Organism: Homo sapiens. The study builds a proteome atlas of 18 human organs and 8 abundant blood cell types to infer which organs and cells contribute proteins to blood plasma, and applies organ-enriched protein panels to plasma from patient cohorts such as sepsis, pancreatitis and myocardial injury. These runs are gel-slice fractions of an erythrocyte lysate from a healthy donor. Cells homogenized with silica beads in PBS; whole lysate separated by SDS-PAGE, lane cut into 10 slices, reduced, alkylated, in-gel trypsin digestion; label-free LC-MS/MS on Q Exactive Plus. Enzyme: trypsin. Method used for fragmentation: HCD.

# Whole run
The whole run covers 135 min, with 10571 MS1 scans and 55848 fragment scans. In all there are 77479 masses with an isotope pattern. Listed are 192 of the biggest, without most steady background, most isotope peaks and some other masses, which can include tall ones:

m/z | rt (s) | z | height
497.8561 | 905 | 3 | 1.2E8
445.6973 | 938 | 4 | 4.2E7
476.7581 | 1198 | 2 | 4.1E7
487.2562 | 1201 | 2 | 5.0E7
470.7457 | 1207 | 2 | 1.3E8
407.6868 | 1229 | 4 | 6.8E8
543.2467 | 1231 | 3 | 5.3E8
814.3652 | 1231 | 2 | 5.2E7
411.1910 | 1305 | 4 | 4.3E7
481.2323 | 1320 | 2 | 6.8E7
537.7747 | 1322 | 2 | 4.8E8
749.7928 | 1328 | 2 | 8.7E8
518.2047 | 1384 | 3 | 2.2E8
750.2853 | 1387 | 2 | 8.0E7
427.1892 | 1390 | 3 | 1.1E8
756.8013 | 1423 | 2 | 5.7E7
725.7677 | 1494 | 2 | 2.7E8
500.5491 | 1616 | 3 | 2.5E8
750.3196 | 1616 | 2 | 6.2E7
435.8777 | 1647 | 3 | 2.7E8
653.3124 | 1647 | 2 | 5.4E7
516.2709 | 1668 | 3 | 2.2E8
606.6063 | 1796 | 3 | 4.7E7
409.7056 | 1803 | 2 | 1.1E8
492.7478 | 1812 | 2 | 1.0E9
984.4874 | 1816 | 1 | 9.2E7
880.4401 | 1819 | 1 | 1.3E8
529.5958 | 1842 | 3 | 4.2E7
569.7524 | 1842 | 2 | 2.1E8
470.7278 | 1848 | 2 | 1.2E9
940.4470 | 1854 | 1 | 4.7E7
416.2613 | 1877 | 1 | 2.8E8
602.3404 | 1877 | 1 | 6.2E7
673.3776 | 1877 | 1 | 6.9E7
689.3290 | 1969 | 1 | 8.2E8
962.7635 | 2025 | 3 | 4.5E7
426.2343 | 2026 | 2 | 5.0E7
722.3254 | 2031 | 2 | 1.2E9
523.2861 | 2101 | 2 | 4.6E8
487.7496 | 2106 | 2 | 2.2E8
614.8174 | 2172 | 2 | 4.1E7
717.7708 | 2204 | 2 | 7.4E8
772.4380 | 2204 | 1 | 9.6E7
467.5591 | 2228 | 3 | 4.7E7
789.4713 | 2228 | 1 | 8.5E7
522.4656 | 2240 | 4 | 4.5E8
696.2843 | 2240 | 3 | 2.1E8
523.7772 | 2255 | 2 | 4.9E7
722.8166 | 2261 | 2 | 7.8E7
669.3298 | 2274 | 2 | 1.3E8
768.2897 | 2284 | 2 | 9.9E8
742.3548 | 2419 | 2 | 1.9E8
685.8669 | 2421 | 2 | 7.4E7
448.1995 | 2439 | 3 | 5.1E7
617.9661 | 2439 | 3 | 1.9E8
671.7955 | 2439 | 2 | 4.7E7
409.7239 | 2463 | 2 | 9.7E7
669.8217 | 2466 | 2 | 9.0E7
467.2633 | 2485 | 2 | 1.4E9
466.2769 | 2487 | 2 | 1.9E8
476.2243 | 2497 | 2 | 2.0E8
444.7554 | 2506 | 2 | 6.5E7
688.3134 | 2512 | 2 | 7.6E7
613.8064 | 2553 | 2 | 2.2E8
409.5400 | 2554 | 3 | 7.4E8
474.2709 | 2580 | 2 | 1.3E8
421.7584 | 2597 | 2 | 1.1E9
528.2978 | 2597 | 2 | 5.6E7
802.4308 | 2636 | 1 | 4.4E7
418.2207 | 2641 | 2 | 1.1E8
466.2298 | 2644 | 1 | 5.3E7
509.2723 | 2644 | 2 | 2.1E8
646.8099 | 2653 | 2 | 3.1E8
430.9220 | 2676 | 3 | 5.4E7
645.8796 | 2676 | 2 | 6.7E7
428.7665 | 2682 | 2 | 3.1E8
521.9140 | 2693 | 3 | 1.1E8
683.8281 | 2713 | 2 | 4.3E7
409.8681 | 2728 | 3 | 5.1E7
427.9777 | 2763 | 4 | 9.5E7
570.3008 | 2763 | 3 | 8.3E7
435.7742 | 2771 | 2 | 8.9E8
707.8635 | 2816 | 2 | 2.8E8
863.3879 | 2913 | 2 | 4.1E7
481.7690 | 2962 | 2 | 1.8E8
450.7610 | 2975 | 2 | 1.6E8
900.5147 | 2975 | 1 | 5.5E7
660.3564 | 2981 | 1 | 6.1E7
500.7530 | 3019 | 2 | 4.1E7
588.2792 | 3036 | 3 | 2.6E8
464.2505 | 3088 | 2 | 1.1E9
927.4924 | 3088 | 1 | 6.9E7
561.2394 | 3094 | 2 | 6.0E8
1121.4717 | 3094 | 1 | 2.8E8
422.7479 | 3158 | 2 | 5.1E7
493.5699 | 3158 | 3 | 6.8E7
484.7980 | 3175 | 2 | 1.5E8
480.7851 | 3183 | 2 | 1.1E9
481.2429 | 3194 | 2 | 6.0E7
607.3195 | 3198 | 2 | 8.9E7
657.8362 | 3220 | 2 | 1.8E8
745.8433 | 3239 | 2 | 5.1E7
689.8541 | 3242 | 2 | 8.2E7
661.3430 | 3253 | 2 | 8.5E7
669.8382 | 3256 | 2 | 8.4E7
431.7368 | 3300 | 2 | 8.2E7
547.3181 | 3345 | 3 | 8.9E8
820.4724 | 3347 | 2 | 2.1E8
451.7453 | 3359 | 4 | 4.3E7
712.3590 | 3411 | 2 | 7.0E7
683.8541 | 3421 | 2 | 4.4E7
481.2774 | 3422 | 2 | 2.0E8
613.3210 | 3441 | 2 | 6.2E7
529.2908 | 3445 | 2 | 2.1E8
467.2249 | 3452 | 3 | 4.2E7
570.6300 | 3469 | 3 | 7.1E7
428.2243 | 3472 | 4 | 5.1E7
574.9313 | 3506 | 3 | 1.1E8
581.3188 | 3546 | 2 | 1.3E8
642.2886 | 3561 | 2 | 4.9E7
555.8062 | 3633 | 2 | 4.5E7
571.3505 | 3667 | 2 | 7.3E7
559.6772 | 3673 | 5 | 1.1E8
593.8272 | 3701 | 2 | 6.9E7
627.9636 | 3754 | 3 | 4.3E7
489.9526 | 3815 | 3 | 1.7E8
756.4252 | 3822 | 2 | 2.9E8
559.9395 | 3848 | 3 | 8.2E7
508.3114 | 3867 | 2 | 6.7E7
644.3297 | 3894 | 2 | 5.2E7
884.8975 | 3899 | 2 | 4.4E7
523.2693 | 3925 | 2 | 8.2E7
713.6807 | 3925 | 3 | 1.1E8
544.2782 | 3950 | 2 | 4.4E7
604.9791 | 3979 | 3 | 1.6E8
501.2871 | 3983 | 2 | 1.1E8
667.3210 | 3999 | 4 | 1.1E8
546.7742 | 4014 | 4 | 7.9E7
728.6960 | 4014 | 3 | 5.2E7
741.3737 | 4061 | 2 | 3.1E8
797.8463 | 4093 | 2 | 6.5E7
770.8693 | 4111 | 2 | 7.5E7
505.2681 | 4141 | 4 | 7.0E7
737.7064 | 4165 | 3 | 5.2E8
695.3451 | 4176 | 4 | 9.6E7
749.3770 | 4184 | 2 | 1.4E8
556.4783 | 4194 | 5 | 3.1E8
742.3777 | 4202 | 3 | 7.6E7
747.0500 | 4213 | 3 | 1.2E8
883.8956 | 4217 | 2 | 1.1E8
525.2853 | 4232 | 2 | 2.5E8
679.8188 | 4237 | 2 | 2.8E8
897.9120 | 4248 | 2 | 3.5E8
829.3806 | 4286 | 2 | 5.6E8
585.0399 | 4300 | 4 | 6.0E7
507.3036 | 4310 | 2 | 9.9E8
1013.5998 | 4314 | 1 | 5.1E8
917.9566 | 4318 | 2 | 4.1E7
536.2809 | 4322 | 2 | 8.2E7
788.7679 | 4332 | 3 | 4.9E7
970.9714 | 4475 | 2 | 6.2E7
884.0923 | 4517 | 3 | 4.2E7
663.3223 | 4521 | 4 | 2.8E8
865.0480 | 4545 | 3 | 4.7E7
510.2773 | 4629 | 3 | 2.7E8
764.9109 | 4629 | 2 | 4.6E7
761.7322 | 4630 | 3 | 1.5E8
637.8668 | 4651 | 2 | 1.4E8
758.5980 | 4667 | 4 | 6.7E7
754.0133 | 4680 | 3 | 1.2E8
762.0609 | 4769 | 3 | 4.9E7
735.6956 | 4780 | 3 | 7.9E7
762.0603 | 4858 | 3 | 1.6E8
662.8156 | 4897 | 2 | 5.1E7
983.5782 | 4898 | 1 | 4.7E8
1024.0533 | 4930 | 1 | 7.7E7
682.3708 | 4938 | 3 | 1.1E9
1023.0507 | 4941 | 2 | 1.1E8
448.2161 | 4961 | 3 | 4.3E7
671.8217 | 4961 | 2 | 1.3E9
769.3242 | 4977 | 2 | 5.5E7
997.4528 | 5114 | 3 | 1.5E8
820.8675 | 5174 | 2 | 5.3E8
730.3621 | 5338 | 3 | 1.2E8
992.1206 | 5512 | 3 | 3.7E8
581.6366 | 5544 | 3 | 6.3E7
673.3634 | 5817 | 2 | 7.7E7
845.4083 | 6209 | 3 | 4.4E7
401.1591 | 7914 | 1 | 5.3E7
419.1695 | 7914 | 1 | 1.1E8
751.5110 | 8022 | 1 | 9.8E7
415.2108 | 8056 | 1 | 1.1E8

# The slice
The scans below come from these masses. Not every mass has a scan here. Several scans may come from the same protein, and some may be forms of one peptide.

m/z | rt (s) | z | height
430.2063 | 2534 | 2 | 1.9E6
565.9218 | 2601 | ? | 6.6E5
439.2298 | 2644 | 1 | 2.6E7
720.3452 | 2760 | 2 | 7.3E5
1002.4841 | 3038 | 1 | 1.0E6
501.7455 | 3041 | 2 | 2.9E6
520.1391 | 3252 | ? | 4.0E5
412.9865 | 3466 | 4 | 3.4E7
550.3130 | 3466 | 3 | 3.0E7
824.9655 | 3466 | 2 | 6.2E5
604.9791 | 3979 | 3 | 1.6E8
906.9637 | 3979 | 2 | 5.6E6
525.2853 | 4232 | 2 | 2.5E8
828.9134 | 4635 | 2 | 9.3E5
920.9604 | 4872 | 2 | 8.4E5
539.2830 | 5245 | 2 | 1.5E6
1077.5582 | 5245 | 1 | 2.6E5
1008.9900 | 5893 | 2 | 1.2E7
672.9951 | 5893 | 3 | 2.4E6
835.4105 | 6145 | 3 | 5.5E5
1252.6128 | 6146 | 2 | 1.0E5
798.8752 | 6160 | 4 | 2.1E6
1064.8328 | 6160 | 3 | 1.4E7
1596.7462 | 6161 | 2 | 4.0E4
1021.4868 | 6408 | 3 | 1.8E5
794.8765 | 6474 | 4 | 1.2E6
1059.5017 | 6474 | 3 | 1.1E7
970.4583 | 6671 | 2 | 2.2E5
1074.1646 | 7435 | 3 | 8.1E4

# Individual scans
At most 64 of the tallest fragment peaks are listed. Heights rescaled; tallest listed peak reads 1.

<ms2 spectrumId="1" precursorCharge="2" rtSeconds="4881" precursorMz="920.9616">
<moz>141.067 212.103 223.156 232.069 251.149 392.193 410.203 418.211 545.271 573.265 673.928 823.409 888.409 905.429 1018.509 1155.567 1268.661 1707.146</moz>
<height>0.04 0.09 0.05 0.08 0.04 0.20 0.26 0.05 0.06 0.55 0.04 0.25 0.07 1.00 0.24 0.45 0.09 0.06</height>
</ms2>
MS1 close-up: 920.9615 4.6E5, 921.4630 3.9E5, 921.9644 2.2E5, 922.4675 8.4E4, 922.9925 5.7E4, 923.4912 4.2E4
Best candidate: [Formyl]-LGPNYLHIPVNC[Carbamidomethyl]PYR
Assignment confidence: 40%
Lower-ranked matches: none close
Fragment matches: [(905.429, "y7"), (1018.509, "y8"), (1155.567, "y9"), (1268.661, "y10"), (410.203, "b4"), (573.265, "b5"), (823.409, "b7"), (418.211, "y3-NH3"), (888.409, "y7-NH3"), (392.193, "b4-H2O"), (545.271, "a5"), (212.103, "internal PN"), (223.156, "internal LH-CO"), (251.149, "internal LH")]

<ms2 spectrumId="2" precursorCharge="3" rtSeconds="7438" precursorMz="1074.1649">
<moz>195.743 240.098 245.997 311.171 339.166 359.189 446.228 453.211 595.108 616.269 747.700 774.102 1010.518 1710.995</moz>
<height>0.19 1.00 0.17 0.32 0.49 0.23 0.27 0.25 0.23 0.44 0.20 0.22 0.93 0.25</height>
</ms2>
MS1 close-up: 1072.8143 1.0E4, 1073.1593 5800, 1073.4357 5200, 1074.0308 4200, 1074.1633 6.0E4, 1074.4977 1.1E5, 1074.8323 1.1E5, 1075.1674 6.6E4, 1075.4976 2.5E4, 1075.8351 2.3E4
Best candidate: [Formyl]-NPVNYFAEVEQIAFDPSNM[Oxidation]PPGIEASPDK
Assignment confidence: 40%
Lower-ranked matches: none close
Fragment matches: [(359.189, "y3"), (446.228, "y4"), (1010.518, "y10"), (240.098, "b2"), (339.166, "b3"), (453.211, "b4"), (616.269, "b5"), (311.171, "a3")]

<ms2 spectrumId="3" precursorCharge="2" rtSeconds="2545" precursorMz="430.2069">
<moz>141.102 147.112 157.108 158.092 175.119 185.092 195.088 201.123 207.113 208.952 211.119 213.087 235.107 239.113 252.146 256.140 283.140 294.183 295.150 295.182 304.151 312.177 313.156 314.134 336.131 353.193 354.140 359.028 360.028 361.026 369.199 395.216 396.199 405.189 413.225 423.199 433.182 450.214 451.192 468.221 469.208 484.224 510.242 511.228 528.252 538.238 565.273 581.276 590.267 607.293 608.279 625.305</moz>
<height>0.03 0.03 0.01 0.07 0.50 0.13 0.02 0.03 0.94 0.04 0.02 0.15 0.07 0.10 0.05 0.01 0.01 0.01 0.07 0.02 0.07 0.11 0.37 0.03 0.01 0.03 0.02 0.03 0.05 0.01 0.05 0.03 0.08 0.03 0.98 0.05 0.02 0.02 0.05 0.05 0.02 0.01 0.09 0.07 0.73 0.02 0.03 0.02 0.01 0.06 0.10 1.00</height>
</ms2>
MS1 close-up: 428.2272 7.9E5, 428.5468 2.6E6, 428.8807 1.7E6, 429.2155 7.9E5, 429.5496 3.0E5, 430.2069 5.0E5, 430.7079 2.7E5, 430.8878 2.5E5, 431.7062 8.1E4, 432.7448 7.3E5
Best candidate: AYPDTHR
Assignment confidence: 99%
Lower-ranked matches: none close
Fragment matches: [(175.119, "y1"), (312.177, "y2"), (413.225, "y3"), (528.252, "y4"), (625.305, "y5"), (313.156, "y5(2+)"), (235.107, "b2"), (157.108, "y1-H2O"), (158.092, "y1-NH3"), (295.150, "y2-NH3"), (395.216, "y3-H2O"), (396.199, "y3-NH3"), (510.242, "y4-H2O"), (511.228, "y4-NH3"), (607.293, "y5-H2O"), (608.279, "y5-NH3"), (304.151, "y5-H2O(2+)"), (207.113, "a2"), (185.092, "internal PD-CO"), (211.119, "internal TH-CO"), (213.087, "internal PD"), (239.113, "internal TH"), (314.134, "internal PDT"), (336.131, "internal DTH-H2O"), (354.140, "internal DTH"), (451.192, "internal PDTH")]

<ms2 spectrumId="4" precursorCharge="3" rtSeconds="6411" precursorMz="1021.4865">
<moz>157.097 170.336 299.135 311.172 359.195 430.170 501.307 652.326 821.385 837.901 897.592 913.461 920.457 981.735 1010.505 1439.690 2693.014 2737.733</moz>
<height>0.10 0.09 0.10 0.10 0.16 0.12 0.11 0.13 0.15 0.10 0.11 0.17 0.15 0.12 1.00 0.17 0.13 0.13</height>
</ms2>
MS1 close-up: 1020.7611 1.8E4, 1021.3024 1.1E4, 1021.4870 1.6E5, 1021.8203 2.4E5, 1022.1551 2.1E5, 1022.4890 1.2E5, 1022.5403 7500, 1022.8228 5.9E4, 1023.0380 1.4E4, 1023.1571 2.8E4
Best candidate: PVNYFAEVEQIAFDPSNMPPGIEASPDK
Assignment confidence: 90%
Lower-ranked matches: none close
Fragment matches: [(359.195, "y3"), (913.461, "y9"), (1010.505, "y10"), (1439.690, "y14"), (311.172, "b3"), (821.385, "b7"), (920.457, "b8"), (299.135, "internal PSN")]

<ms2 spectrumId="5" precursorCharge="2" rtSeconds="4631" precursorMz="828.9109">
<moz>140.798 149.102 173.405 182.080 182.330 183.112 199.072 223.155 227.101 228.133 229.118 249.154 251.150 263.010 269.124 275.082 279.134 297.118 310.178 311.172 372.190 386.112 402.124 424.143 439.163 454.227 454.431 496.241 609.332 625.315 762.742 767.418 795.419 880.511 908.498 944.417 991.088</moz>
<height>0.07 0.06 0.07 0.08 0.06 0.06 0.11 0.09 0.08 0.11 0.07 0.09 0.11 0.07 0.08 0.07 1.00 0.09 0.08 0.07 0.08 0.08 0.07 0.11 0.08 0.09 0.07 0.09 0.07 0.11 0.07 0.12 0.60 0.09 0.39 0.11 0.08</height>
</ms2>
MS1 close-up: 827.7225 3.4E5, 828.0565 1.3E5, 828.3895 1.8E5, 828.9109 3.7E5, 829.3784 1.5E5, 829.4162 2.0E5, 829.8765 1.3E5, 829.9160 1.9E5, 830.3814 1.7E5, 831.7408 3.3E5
Best candidate: LGPNYLHIPVNC[Carbamidomethyl]PY
Assignment confidence: 75%
Lower-ranked matches: none close
Fragment matches: [(182.080, "y1"), (279.134, "y2"), (439.163, "y3"), (795.419, "b7"), (908.498, "b8"), (767.418, "a7"), (223.155, "internal LH-CO"), (251.150, "internal LH"), (269.124, "internal GPN"), (275.082, "internal NC[Carbamidomethyl]"), (311.172, "internal PVN")]

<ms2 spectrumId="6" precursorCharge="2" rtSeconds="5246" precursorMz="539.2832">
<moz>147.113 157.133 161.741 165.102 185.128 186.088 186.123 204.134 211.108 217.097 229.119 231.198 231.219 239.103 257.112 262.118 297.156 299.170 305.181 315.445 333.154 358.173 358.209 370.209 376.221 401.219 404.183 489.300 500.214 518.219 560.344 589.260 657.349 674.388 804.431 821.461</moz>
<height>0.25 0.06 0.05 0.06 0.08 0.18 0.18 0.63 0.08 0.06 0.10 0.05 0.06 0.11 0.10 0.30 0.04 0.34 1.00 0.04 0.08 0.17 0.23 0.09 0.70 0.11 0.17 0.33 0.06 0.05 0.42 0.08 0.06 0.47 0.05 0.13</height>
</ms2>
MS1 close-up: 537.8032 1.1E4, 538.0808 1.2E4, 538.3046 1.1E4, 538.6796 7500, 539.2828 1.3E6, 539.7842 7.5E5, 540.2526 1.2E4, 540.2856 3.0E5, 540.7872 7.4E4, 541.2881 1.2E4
Best candidate: [Formyl]-DLFNAIATGK
Assignment confidence: 90%
Lower-ranked matches: none close
Fragment matches: [(147.113, "y1"), (204.134, "y2"), (305.181, "y3"), (376.221, "y4"), (489.300, "y5"), (560.344, "y6"), (674.388, "y7"), (821.461, "y8"), (257.112, "b2"), (404.183, "b3"), (518.219, "b4"), (589.260, "b5"), (186.123, "y2-H2O"), (358.209, "y4-H2O"), (657.349, "y7-NH3"), (804.431, "y8-NH3"), (239.103, "b2-H2O"), (500.214, "b4-H2O"), (229.119, "a2"), (157.133, "internal AI-CO"), (185.128, "internal AI"), (186.088, "internal NA"), (262.118, "internal FN"), (299.170, "internal NAI"), (333.154, "internal FNA"), (370.209, "internal NAIA")]

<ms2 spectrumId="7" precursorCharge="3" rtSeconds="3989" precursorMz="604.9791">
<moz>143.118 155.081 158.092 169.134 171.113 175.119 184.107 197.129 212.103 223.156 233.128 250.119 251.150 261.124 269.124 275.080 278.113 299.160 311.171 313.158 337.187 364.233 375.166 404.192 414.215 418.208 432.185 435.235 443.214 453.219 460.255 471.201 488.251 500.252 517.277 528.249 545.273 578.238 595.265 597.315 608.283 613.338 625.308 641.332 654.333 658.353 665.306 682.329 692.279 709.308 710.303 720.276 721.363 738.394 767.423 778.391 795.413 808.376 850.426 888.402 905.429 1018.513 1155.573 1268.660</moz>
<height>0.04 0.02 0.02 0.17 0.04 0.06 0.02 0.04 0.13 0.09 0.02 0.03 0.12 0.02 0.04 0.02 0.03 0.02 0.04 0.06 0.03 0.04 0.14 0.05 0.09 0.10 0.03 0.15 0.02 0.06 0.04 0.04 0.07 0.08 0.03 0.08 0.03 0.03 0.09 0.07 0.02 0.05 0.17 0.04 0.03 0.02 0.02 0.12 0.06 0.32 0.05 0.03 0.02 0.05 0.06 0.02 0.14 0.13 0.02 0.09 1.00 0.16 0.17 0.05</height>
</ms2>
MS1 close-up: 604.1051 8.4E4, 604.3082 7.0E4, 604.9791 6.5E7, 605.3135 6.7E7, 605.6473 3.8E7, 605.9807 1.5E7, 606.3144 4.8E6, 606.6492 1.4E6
Best candidate: LGPNYLHIPVNC[Carbamidomethyl]PYR
Assignment confidence: 99%
Lower-ranked matches: none close
Fragment matches: [(175.119, "y1"), (435.235, "y3"), (595.265, "y4"), (709.308, "y5"), (808.376, "y6"), (905.429, "y7"), (453.219, "y7(2+)"), (1018.513, "y8"), (1155.573, "y9"), (1268.660, "y10"), (850.426, "y14(2+)"), (171.113, "b2"), (545.273, "b5"), (658.353, "b6"), (795.413, "b7"), (158.092, "y1-NH3"), (418.208, "y3-NH3"), (578.238, "y4-NH3"), (692.279, "y5-NH3"), (888.402, "y7-NH3"), (528.249, "b5-NH3"), (641.332, "b6-NH3"), (778.391, "b7-NH3"), (143.118, "a2"), (517.277, "a5"), (767.423, "a7"), (155.081, "internal GP"), (169.134, "internal PV-CO"), (184.107, "internal PN-CO"), (197.129, "internal PV"), (212.103, "internal PN"), (223.156, "internal LH-CO"), (233.128, "internal PY-CO"), (250.119, "internal NY-CO"), (251.150, "internal LH"), (261.124, "internal PY"), (269.124, "internal GPN"), (275.080, "internal NC[Carbamidomethyl]"), (278.113, "internal NY"), (311.171, "internal PVN"), (364.233, "internal LHI"), (375.166, "internal PNY"), (414.215, "internal YLH"), (432.185, "internal GPNY"), (471.201, "internal PVNC[Carbamidomethyl]"), (488.251, "internal PNYL"), (625.308, "internal PNYLH"), (738.394, "internal PNYLHI")]

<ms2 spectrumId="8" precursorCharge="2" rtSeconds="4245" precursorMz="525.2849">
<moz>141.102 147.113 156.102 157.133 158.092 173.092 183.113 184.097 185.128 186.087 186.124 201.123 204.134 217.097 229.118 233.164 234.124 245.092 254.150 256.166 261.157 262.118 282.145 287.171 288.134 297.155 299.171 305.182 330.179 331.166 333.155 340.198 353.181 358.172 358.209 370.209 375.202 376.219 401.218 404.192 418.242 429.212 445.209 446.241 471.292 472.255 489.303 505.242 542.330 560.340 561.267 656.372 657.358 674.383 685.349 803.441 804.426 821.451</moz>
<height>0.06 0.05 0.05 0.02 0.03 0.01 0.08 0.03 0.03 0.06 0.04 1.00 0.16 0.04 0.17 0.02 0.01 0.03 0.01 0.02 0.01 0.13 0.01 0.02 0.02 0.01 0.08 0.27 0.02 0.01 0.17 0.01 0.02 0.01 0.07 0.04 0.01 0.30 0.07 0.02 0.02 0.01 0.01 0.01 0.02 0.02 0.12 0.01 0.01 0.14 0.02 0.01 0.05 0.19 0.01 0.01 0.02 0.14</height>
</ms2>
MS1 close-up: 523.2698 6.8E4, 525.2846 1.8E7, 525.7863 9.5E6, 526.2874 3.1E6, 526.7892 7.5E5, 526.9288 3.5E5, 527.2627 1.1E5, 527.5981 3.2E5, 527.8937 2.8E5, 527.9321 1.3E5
Relative to scan 6, the neutral mass is about 28.00 Da lighter. Shared peaks include scan 6's y1, y2, y3, y4, y5, y6, y7 and y8. Shifted by that mass: scan 6's b2 to 229.118, b5 to 561.267.
Best candidate: DLFNAIATGK
Assignment confidence: 99%
Lower-ranked matches: none close
Fragment matches: [(147.113, "y1"), (204.134, "y2"), (305.182, "y3"), (376.219, "y4"), (489.303, "y5"), (560.340, "y6"), (674.383, "y7"), (821.451, "y8"), (229.118, "b2"), (561.267, "b5"), (186.124, "y2-H2O"), (287.171, "y3-H2O"), (358.209, "y4-H2O"), (471.292, "y5-H2O"), (542.330, "y6-H2O"), (656.372, "y7-H2O"), (657.358, "y7-NH3"), (803.441, "y8-H2O"), (804.426, "y8-NH3"), (358.172, "b3-H2O"), (201.123, "a2"), (157.133, "internal AI-CO"), (158.092, "internal NA-CO"), (173.092, "internal AT"), (185.128, "internal AI"), (186.087, "internal NA"), (233.164, "internal LF-CO"), (234.124, "internal FN-CO"), (256.166, "internal AIA"), (261.157, "internal LF"), (262.118, "internal FN"), (299.171, "internal NAI"), (333.155, "internal FNA"), (370.209, "internal NAIA"), (375.202, "internal LFN"), (446.241, "internal LFNA")]

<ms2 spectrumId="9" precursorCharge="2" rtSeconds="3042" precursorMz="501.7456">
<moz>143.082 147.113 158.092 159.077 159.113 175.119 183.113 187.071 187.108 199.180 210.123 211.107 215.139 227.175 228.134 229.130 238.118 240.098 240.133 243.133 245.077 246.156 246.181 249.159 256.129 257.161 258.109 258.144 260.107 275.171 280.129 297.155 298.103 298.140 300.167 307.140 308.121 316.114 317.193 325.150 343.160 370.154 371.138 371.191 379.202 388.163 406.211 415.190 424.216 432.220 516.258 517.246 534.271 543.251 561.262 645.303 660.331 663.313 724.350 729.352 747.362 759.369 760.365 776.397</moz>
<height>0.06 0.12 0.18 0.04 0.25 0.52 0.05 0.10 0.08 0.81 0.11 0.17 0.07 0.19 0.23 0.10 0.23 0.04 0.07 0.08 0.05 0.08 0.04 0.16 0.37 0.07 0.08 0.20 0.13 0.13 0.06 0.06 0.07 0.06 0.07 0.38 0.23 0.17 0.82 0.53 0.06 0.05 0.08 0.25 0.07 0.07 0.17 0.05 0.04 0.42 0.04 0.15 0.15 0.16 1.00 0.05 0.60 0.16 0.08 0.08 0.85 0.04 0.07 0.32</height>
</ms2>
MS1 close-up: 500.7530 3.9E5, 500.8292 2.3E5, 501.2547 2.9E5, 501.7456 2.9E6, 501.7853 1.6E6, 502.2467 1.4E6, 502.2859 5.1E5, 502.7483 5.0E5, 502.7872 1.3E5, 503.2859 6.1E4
Best candidate: [Formyl]-NLSVEDAAR
Assignment confidence: 90%
Lower-ranked matches: none close
Fragment matches: [(175.119, "y1"), (246.156, "y2"), (317.193, "y3"), (432.220, "y4"), (561.262, "y5"), (660.331, "y6"), (747.362, "y7"), (256.129, "b2"), (343.160, "b3"), (158.092, "y1-NH3"), (229.130, "y2-NH3"), (300.167, "y3-NH3"), (415.190, "y4-NH3"), (543.251, "y5-H2O"), (729.352, "y7-H2O"), (238.118, "b2-H2O"), (325.150, "b3-H2O"), (424.216, "b4-H2O"), (228.134, "a2"), (143.082, "internal AA"), (159.077, "internal DA-CO"), (159.113, "internal SV-CO"), (187.071, "internal DA"), (187.108, "internal SV"), (245.077, "internal ED"), (258.109, "internal DAA"), (298.103, "internal EDA-H2O"), (316.114, "internal EDA")]

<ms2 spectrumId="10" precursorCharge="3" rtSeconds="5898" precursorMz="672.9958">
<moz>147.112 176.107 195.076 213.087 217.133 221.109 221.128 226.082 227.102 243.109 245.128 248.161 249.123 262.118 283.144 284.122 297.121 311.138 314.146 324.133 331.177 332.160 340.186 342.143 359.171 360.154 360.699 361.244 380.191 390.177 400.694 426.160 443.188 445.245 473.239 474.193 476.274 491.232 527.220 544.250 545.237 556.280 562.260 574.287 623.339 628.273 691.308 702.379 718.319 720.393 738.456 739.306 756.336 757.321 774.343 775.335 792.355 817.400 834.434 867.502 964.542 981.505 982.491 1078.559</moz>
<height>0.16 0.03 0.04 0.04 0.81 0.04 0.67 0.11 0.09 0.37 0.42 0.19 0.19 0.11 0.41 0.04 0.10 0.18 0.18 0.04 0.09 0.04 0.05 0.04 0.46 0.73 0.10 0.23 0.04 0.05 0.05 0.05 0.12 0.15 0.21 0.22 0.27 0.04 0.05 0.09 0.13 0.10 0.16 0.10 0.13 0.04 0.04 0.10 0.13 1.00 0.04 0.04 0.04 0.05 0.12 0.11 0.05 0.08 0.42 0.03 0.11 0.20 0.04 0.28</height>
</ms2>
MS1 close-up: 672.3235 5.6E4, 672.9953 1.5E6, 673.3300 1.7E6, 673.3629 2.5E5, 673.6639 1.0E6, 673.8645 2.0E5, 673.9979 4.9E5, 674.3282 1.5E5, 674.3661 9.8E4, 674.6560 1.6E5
Best candidate: TFNQAETFPFNPFDLTK
Assignment confidence: 99%
Lower-ranked matches: none close
Fragment matches: [(147.112, "y1"), (248.161, "y2"), (361.244, "y3"), (476.274, "y4"), (623.339, "y5"), (720.393, "y6"), (360.699, "y6(2+)"), (834.434, "y7"), (981.505, "y8"), (1078.559, "y9"), (249.123, "b2"), (562.260, "b5"), (691.308, "b6"), (792.355, "b7"), (702.379, "y6-H2O"), (817.400, "y7-NH3"), (474.193, "b4-NH3"), (544.250, "b5-H2O"), (545.237, "b5-NH3"), (774.343, "b7-H2O"), (775.335, "b7-NH3"), (221.128, "a2"), (217.133, "internal FP-CO"), (243.109, "internal NQ"), (245.128, "internal FP"), (262.118, "internal FN"), (314.146, "internal NQA"), (359.171, "internal PFN"), (360.154, "internal PFD"), (390.177, "internal FNQ"), (443.188, "internal NQAE"), (473.239, "internal PFDL"), (574.287, "internal PFDLT"), (718.319, "internal PFNPFD")]

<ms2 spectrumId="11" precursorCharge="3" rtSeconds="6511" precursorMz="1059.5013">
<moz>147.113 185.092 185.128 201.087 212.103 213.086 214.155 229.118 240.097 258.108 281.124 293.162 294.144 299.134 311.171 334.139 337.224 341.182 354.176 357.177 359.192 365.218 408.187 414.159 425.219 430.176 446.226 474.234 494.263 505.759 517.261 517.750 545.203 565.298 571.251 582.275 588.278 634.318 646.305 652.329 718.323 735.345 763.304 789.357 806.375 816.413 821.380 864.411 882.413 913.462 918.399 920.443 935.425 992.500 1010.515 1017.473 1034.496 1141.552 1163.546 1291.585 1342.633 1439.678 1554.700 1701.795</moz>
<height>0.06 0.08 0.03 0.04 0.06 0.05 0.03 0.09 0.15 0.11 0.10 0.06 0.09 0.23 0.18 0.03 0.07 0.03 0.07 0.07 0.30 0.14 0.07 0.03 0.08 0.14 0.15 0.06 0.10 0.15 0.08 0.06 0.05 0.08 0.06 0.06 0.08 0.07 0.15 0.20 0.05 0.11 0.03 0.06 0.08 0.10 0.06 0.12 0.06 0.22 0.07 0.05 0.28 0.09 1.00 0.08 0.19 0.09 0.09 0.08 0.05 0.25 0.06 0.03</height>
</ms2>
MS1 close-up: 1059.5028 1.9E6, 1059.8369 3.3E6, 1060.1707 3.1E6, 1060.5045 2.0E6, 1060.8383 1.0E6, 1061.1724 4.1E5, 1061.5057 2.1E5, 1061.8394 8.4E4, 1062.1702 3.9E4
Against scan 4, the neutral mass is about 114.04 Da heavier. Shared peaks include scan 4's y3, y9, y10 and y14. Moved by the same mass: scan 4's b3 to 425.219 (b4 here), b7 to 935.425 (b8 here), b8 to 1034.496 (b9 here).
Best candidate: NPVNYFAEVEQIAFDPSNMPPGIEASPDK
Assignment confidence: 99%
Lower-ranked matches: none close
Fragment matches: [(147.113, "y1"), (359.192, "y3"), (446.226, "y4"), (517.261, "y5"), (646.305, "y6"), (816.413, "y8"), (913.462, "y9"), (1010.515, "y10"), (505.759, "y10(2+)"), (1141.552, "y11"), (1342.633, "y13"), (1439.678, "y14"), (1554.700, "y15"), (1701.795, "y16"), (212.103, "b2"), (311.171, "b3"), (425.219, "b4"), (588.278, "b5"), (735.345, "b6"), (806.375, "b7"), (935.425, "b8"), (1034.496, "b9"), (1163.546, "b10"), (1291.585, "b11"), (341.182, "y3-H2O"), (992.500, "y10-H2O"), (293.162, "b3-H2O"), (294.144, "b3-NH3"), (408.187, "b4-NH3"), (571.251, "b5-NH3"), (718.323, "b6-NH3"), (789.357, "b7-NH3"), (918.399, "b8-NH3"), (1017.473, "b9-NH3"), (185.092, "internal PS"), (185.128, "internal IA"), (201.087, "internal AE"), (213.086, "internal DP"), (229.118, "internal EV"), (240.097, "internal EQ-H2O"), (258.108, "internal EQ"), (281.124, "internal PSN-H2O"), (299.134, "internal PSN"), (334.139, "internal AFD"), (357.177, "internal VEQ"), (365.218, "internal PPGI"), (414.159, "internal DPSN"), (430.176, "internal PSNM"), (474.234, "internal PVNY"), (494.263, "internal PPGIE"), (565.298, "internal PPGIEA")]

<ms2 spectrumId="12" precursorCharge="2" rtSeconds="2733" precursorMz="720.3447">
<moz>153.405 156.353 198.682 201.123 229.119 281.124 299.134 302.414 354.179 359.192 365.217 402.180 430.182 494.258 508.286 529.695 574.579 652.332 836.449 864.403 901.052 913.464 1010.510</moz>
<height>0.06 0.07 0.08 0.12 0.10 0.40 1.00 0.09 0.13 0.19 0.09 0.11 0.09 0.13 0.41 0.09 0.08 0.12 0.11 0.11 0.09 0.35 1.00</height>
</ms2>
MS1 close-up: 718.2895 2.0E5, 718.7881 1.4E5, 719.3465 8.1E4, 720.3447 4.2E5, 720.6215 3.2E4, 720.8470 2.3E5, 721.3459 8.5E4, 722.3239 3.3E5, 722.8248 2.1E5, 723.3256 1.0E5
Against scan 4, the neutral mass is about 1622.76 Da lighter. Recurring here: scan 4's y3, y9 and y10.
Best candidate: PSNMPPGIEASPDK
Assignment confidence: 90%
Lower-ranked matches: none close
Fragment matches: [(359.192, "y3"), (913.464, "y9"), (1010.510, "y10"), (299.134, "b3"), (430.182, "b4"), (281.124, "b3-H2O"), (402.180, "a4"), (365.217, "internal PPGI"), (494.258, "internal PPGIE")]

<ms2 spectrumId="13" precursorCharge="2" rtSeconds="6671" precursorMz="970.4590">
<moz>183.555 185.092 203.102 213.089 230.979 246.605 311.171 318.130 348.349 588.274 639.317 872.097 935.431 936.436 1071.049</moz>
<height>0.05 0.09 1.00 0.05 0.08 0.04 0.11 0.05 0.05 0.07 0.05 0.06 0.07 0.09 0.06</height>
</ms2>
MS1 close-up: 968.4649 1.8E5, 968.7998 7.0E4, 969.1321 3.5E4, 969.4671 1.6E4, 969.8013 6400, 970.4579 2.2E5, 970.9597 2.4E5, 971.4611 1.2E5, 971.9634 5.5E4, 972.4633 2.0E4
Best candidate: NPVNYFAEVEQIAFDPS
Assignment confidence: 45%
Lower-ranked matches: NPVNYFAEVEQLAFDPS (45%)
The sequence fits with Ile and with Leu.
Fragment matches (top candidate): [(203.102, "y2"), (318.130, "y3"), (311.171, "b3"), (588.274, "b5"), (935.431, "b8"), (185.092, "y2-H2O"), (213.089, "internal DP")]

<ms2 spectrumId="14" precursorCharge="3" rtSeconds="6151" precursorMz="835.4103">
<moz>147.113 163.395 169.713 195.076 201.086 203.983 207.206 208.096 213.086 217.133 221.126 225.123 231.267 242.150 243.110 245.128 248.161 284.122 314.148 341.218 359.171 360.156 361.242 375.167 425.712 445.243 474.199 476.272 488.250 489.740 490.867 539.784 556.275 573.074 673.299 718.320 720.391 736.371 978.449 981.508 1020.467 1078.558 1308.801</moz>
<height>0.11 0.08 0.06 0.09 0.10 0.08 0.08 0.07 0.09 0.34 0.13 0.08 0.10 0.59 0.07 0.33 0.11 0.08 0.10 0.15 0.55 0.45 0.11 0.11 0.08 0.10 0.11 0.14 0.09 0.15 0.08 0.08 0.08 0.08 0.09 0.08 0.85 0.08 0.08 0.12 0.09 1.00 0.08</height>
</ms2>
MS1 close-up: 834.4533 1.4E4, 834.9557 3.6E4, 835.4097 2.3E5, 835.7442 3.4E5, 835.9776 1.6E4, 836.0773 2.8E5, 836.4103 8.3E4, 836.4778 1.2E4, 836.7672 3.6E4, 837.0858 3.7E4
Against scan 10, this peptide measures about 487.24 Da heavier. The peaks in common include that scan's y1, y2, y3, y4, y6, y8 and y9. Shifted by that mass: that scan's b2 to 736.371 (b6 here).
Best candidate: IQVM[Oxidation]TFNQAETFPFNPFDLTK
Assignment confidence: 99%
Lower-ranked matches: none close
Fragment matches: [(147.113, "y1"), (248.161, "y2"), (361.242, "y3"), (476.272, "y4"), (720.391, "y6"), (981.508, "y8"), (1078.558, "y9"), (539.784, "y9(2+)"), (242.150, "b2"), (341.218, "b3"), (488.250, "b4"), (736.371, "b6"), (225.123, "b2-NH3"), (201.086, "internal AE"), (217.133, "internal FP-CO"), (243.110, "internal NQ"), (245.128, "internal FP"), (314.148, "internal NQA"), (359.171, "internal PFN"), (360.156, "internal PFD"), (375.167, "internal QVM[Oxidation]"), (474.199, "internal NPFD"), (718.320, "internal PFNPFD")]

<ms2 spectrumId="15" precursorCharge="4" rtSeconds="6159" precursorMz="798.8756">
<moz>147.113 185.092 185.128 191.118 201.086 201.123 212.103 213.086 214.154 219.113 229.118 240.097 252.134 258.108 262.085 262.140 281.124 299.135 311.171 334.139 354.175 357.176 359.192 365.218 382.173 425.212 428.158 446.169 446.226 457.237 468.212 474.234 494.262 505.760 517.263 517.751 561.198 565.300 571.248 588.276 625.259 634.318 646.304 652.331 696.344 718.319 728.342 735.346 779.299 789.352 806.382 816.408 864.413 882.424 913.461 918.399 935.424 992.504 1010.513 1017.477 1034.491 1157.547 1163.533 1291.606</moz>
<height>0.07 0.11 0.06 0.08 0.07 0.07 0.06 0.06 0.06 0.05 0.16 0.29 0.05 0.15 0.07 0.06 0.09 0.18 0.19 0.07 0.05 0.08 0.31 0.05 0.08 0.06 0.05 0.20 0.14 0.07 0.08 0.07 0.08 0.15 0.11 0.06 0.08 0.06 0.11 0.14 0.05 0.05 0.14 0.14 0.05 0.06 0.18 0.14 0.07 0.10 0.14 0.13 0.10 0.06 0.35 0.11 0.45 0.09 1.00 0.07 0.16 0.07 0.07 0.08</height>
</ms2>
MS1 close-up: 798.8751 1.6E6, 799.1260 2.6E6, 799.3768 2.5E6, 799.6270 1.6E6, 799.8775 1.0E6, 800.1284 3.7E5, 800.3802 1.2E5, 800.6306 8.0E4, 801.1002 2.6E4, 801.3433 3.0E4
Relative to scan 11, the neutral mass is about 15.99 Da heavier. The peaks in common include that scan's y3, y4, y5, y6, y8, y9, y10 and y10(2+). Moved by the same mass: that scan's y11 to 1157.547.
Best candidate: NPVNYFAEVEQIAFDPSNM[Oxidation]PPGIEASPDK
Assignment confidence: 99%
Lower-ranked matches: none close
Fragment matches: [(147.113, "y1"), (262.140, "y2"), (359.192, "y3"), (446.226, "y4"), (517.263, "y5"), (646.304, "y6"), (816.408, "y8"), (913.461, "y9"), (457.237, "y9(2+)"), (1010.513, "y10"), (505.760, "y10(2+)"), (1157.547, "y11"), (728.342, "y14(2+)"), (212.103, "b2"), (311.171, "b3"), (425.212, "b4"), (588.276, "b5"), (735.346, "b6"), (806.382, "b7"), (935.424, "b8"), (1034.491, "b9"), (1163.533, "b10"), (1291.606, "b11"), (992.504, "y10-H2O"), (696.344, "y14-CH4SO(2+)"), (571.248, "b5-NH3"), (718.319, "b6-NH3"), (789.352, "b7-NH3"), (918.399, "b8-NH3"), (185.092, "internal PS"), (185.128, "internal IA"), (191.118, "internal FA-CO"), (201.086, "internal AE"), (201.123, "internal EV-CO"), (213.086, "internal DP"), (219.113, "internal FA"), (229.118, "internal EV"), (240.097, "internal EQ-H2O"), (252.134, "internal PPG"), (258.108, "internal EQ"), (262.085, "internal NM[Oxidation]"), (281.124, "internal PSN-H2O"), (299.135, "internal PSN"), (334.139, "internal AFD"), (357.176, "internal VEQ"), (365.218, "internal PPGI"), (382.173, "internal YFA"), (446.169, "internal PSNM[Oxidation]"), (474.234, "internal PVNY"), (494.262, "internal PPGIE"), (565.300, "internal PPGIEA")]

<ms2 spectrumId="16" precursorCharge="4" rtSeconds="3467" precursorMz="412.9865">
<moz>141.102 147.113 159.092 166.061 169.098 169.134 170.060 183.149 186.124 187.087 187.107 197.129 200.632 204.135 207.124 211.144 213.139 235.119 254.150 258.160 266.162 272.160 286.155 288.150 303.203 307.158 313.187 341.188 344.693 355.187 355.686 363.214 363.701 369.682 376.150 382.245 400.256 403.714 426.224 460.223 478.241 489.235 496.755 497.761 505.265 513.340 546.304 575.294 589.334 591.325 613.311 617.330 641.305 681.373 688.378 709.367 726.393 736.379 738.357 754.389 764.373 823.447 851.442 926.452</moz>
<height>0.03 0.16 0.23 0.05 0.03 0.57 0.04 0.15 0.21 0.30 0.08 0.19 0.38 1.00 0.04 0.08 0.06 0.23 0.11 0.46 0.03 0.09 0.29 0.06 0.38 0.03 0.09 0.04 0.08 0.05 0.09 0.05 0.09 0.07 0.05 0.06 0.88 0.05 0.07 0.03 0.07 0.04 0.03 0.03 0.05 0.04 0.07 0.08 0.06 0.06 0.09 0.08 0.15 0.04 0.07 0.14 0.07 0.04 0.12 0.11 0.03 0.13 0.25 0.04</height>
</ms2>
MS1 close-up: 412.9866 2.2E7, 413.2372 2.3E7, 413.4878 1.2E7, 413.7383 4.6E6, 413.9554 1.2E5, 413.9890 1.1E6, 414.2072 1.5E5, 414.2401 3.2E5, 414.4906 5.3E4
Best candidate: VWPHKDYPLIPVGK
Assignment confidence: 99%
Lower-ranked matches: none close
Fragment matches: [(147.113, "y1"), (204.135, "y2"), (303.203, "y3"), (400.256, "y4"), (200.632, "y4(2+)"), (513.340, "y5"), (286.155, "b2"), (926.452, "b7"), (186.124, "y2-H2O"), (187.107, "y2-NH3"), (382.245, "y4-H2O"), (258.160, "a2"), (169.134, "internal PV-CO"), (183.149, "internal PL-CO"), (197.129, "internal PV"), (207.124, "internal PH-CO"), (211.144, "internal PL"), (235.119, "internal PH"), (254.150, "internal PVG"), (266.162, "internal HK"), (363.214, "internal PHK"), (376.150, "internal DYP"), (478.241, "internal PHKD"), (489.235, "internal DYPL"), (641.305, "internal PHKDY"), (738.357, "internal PHKDYP"), (159.092, "imm. W")]

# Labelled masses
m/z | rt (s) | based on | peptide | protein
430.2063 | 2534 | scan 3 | AYPDTHR | CAT
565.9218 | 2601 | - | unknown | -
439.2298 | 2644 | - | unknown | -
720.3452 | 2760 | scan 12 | PSNMPPGIEASPDK | CAT
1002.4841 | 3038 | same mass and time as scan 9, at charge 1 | [Formyl]-NLSVEDAAR | CAT
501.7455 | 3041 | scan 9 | [Formyl]-NLSVEDAAR | CAT
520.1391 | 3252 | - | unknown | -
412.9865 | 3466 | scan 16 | VWPHKDYPLIPVGK | CAT
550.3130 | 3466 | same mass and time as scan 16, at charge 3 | VWPHKDYPLIPVGK | CAT
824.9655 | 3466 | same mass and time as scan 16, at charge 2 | VWPHKDYPLIPVGK | CAT
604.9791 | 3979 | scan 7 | LGPNYLHIPVNC[Carbamidomethyl]PYR | CAT
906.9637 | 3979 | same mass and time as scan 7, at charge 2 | LGPNYLHIPVNC[Carbamidomethyl]PYR | CAT
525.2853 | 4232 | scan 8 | DLFNAIATGK | CAT
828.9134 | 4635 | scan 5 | LGPNYLHIPVNC[Carbamidomethyl]PY (uncertain) | CAT, if the peptide is right
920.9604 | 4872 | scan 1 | [Formyl]-LGPNYLHIPVNC[Carbamidomethyl]PYR (only a guess) | CAT, if the peptide is right
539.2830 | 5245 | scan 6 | [Formyl]-DLFNAIATGK | CAT
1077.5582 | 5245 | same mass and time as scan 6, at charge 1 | [Formyl]-DLFNAIATGK | CAT
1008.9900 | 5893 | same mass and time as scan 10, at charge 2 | TFNQAETFPFNPFDLTK | CAT
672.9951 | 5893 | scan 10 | TFNQAETFPFNPFDLTK | CAT
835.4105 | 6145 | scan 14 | IQVM[Oxidation]TFNQAETFPFNPFDLTK | CAT
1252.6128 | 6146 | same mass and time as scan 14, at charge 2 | IQVM[Oxidation]TFNQAETFPFNPFDLTK | CAT
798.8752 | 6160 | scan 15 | NPVNYFAEVEQIAFDPSNM[Oxidation]PPGIEASPDK | CAT
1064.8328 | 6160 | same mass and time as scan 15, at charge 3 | NPVNYFAEVEQIAFDPSNM[Oxidation]PPGIEASPDK | CAT
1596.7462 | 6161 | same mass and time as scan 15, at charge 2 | NPVNYFAEVEQIAFDPSNM[Oxidation]PPGIEASPDK | CAT
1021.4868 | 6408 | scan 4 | PVNYFAEVEQIAFDPSNMPPGIEASPDK | CAT
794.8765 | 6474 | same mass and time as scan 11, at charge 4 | NPVNYFAEVEQIAFDPSNMPPGIEASPDK | CAT
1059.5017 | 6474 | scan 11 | NPVNYFAEVEQIAFDPSNMPPGIEASPDK | CAT
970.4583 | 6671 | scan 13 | NPVNYFAEVEQIAFDPS (I or L uncertain) | CAT
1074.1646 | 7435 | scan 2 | [Formyl]-NPVNYFAEVEQIAFDPSNM[Oxidation]PPGIEASPDK (only a guess) | CAT, if the peptide is right

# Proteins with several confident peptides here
- Scans 3, 4, 6, 7, 8, 9, 10, 11, 12, 13, 14, 15 and 16: 11 peptides of Catalase (CAT, P04040). These scans cover residues 244-252, 264-273, 281-315, 321-349, 357-363 and 366-380 of its 527 residues. Scans 1, 2 and 5 may belong here too.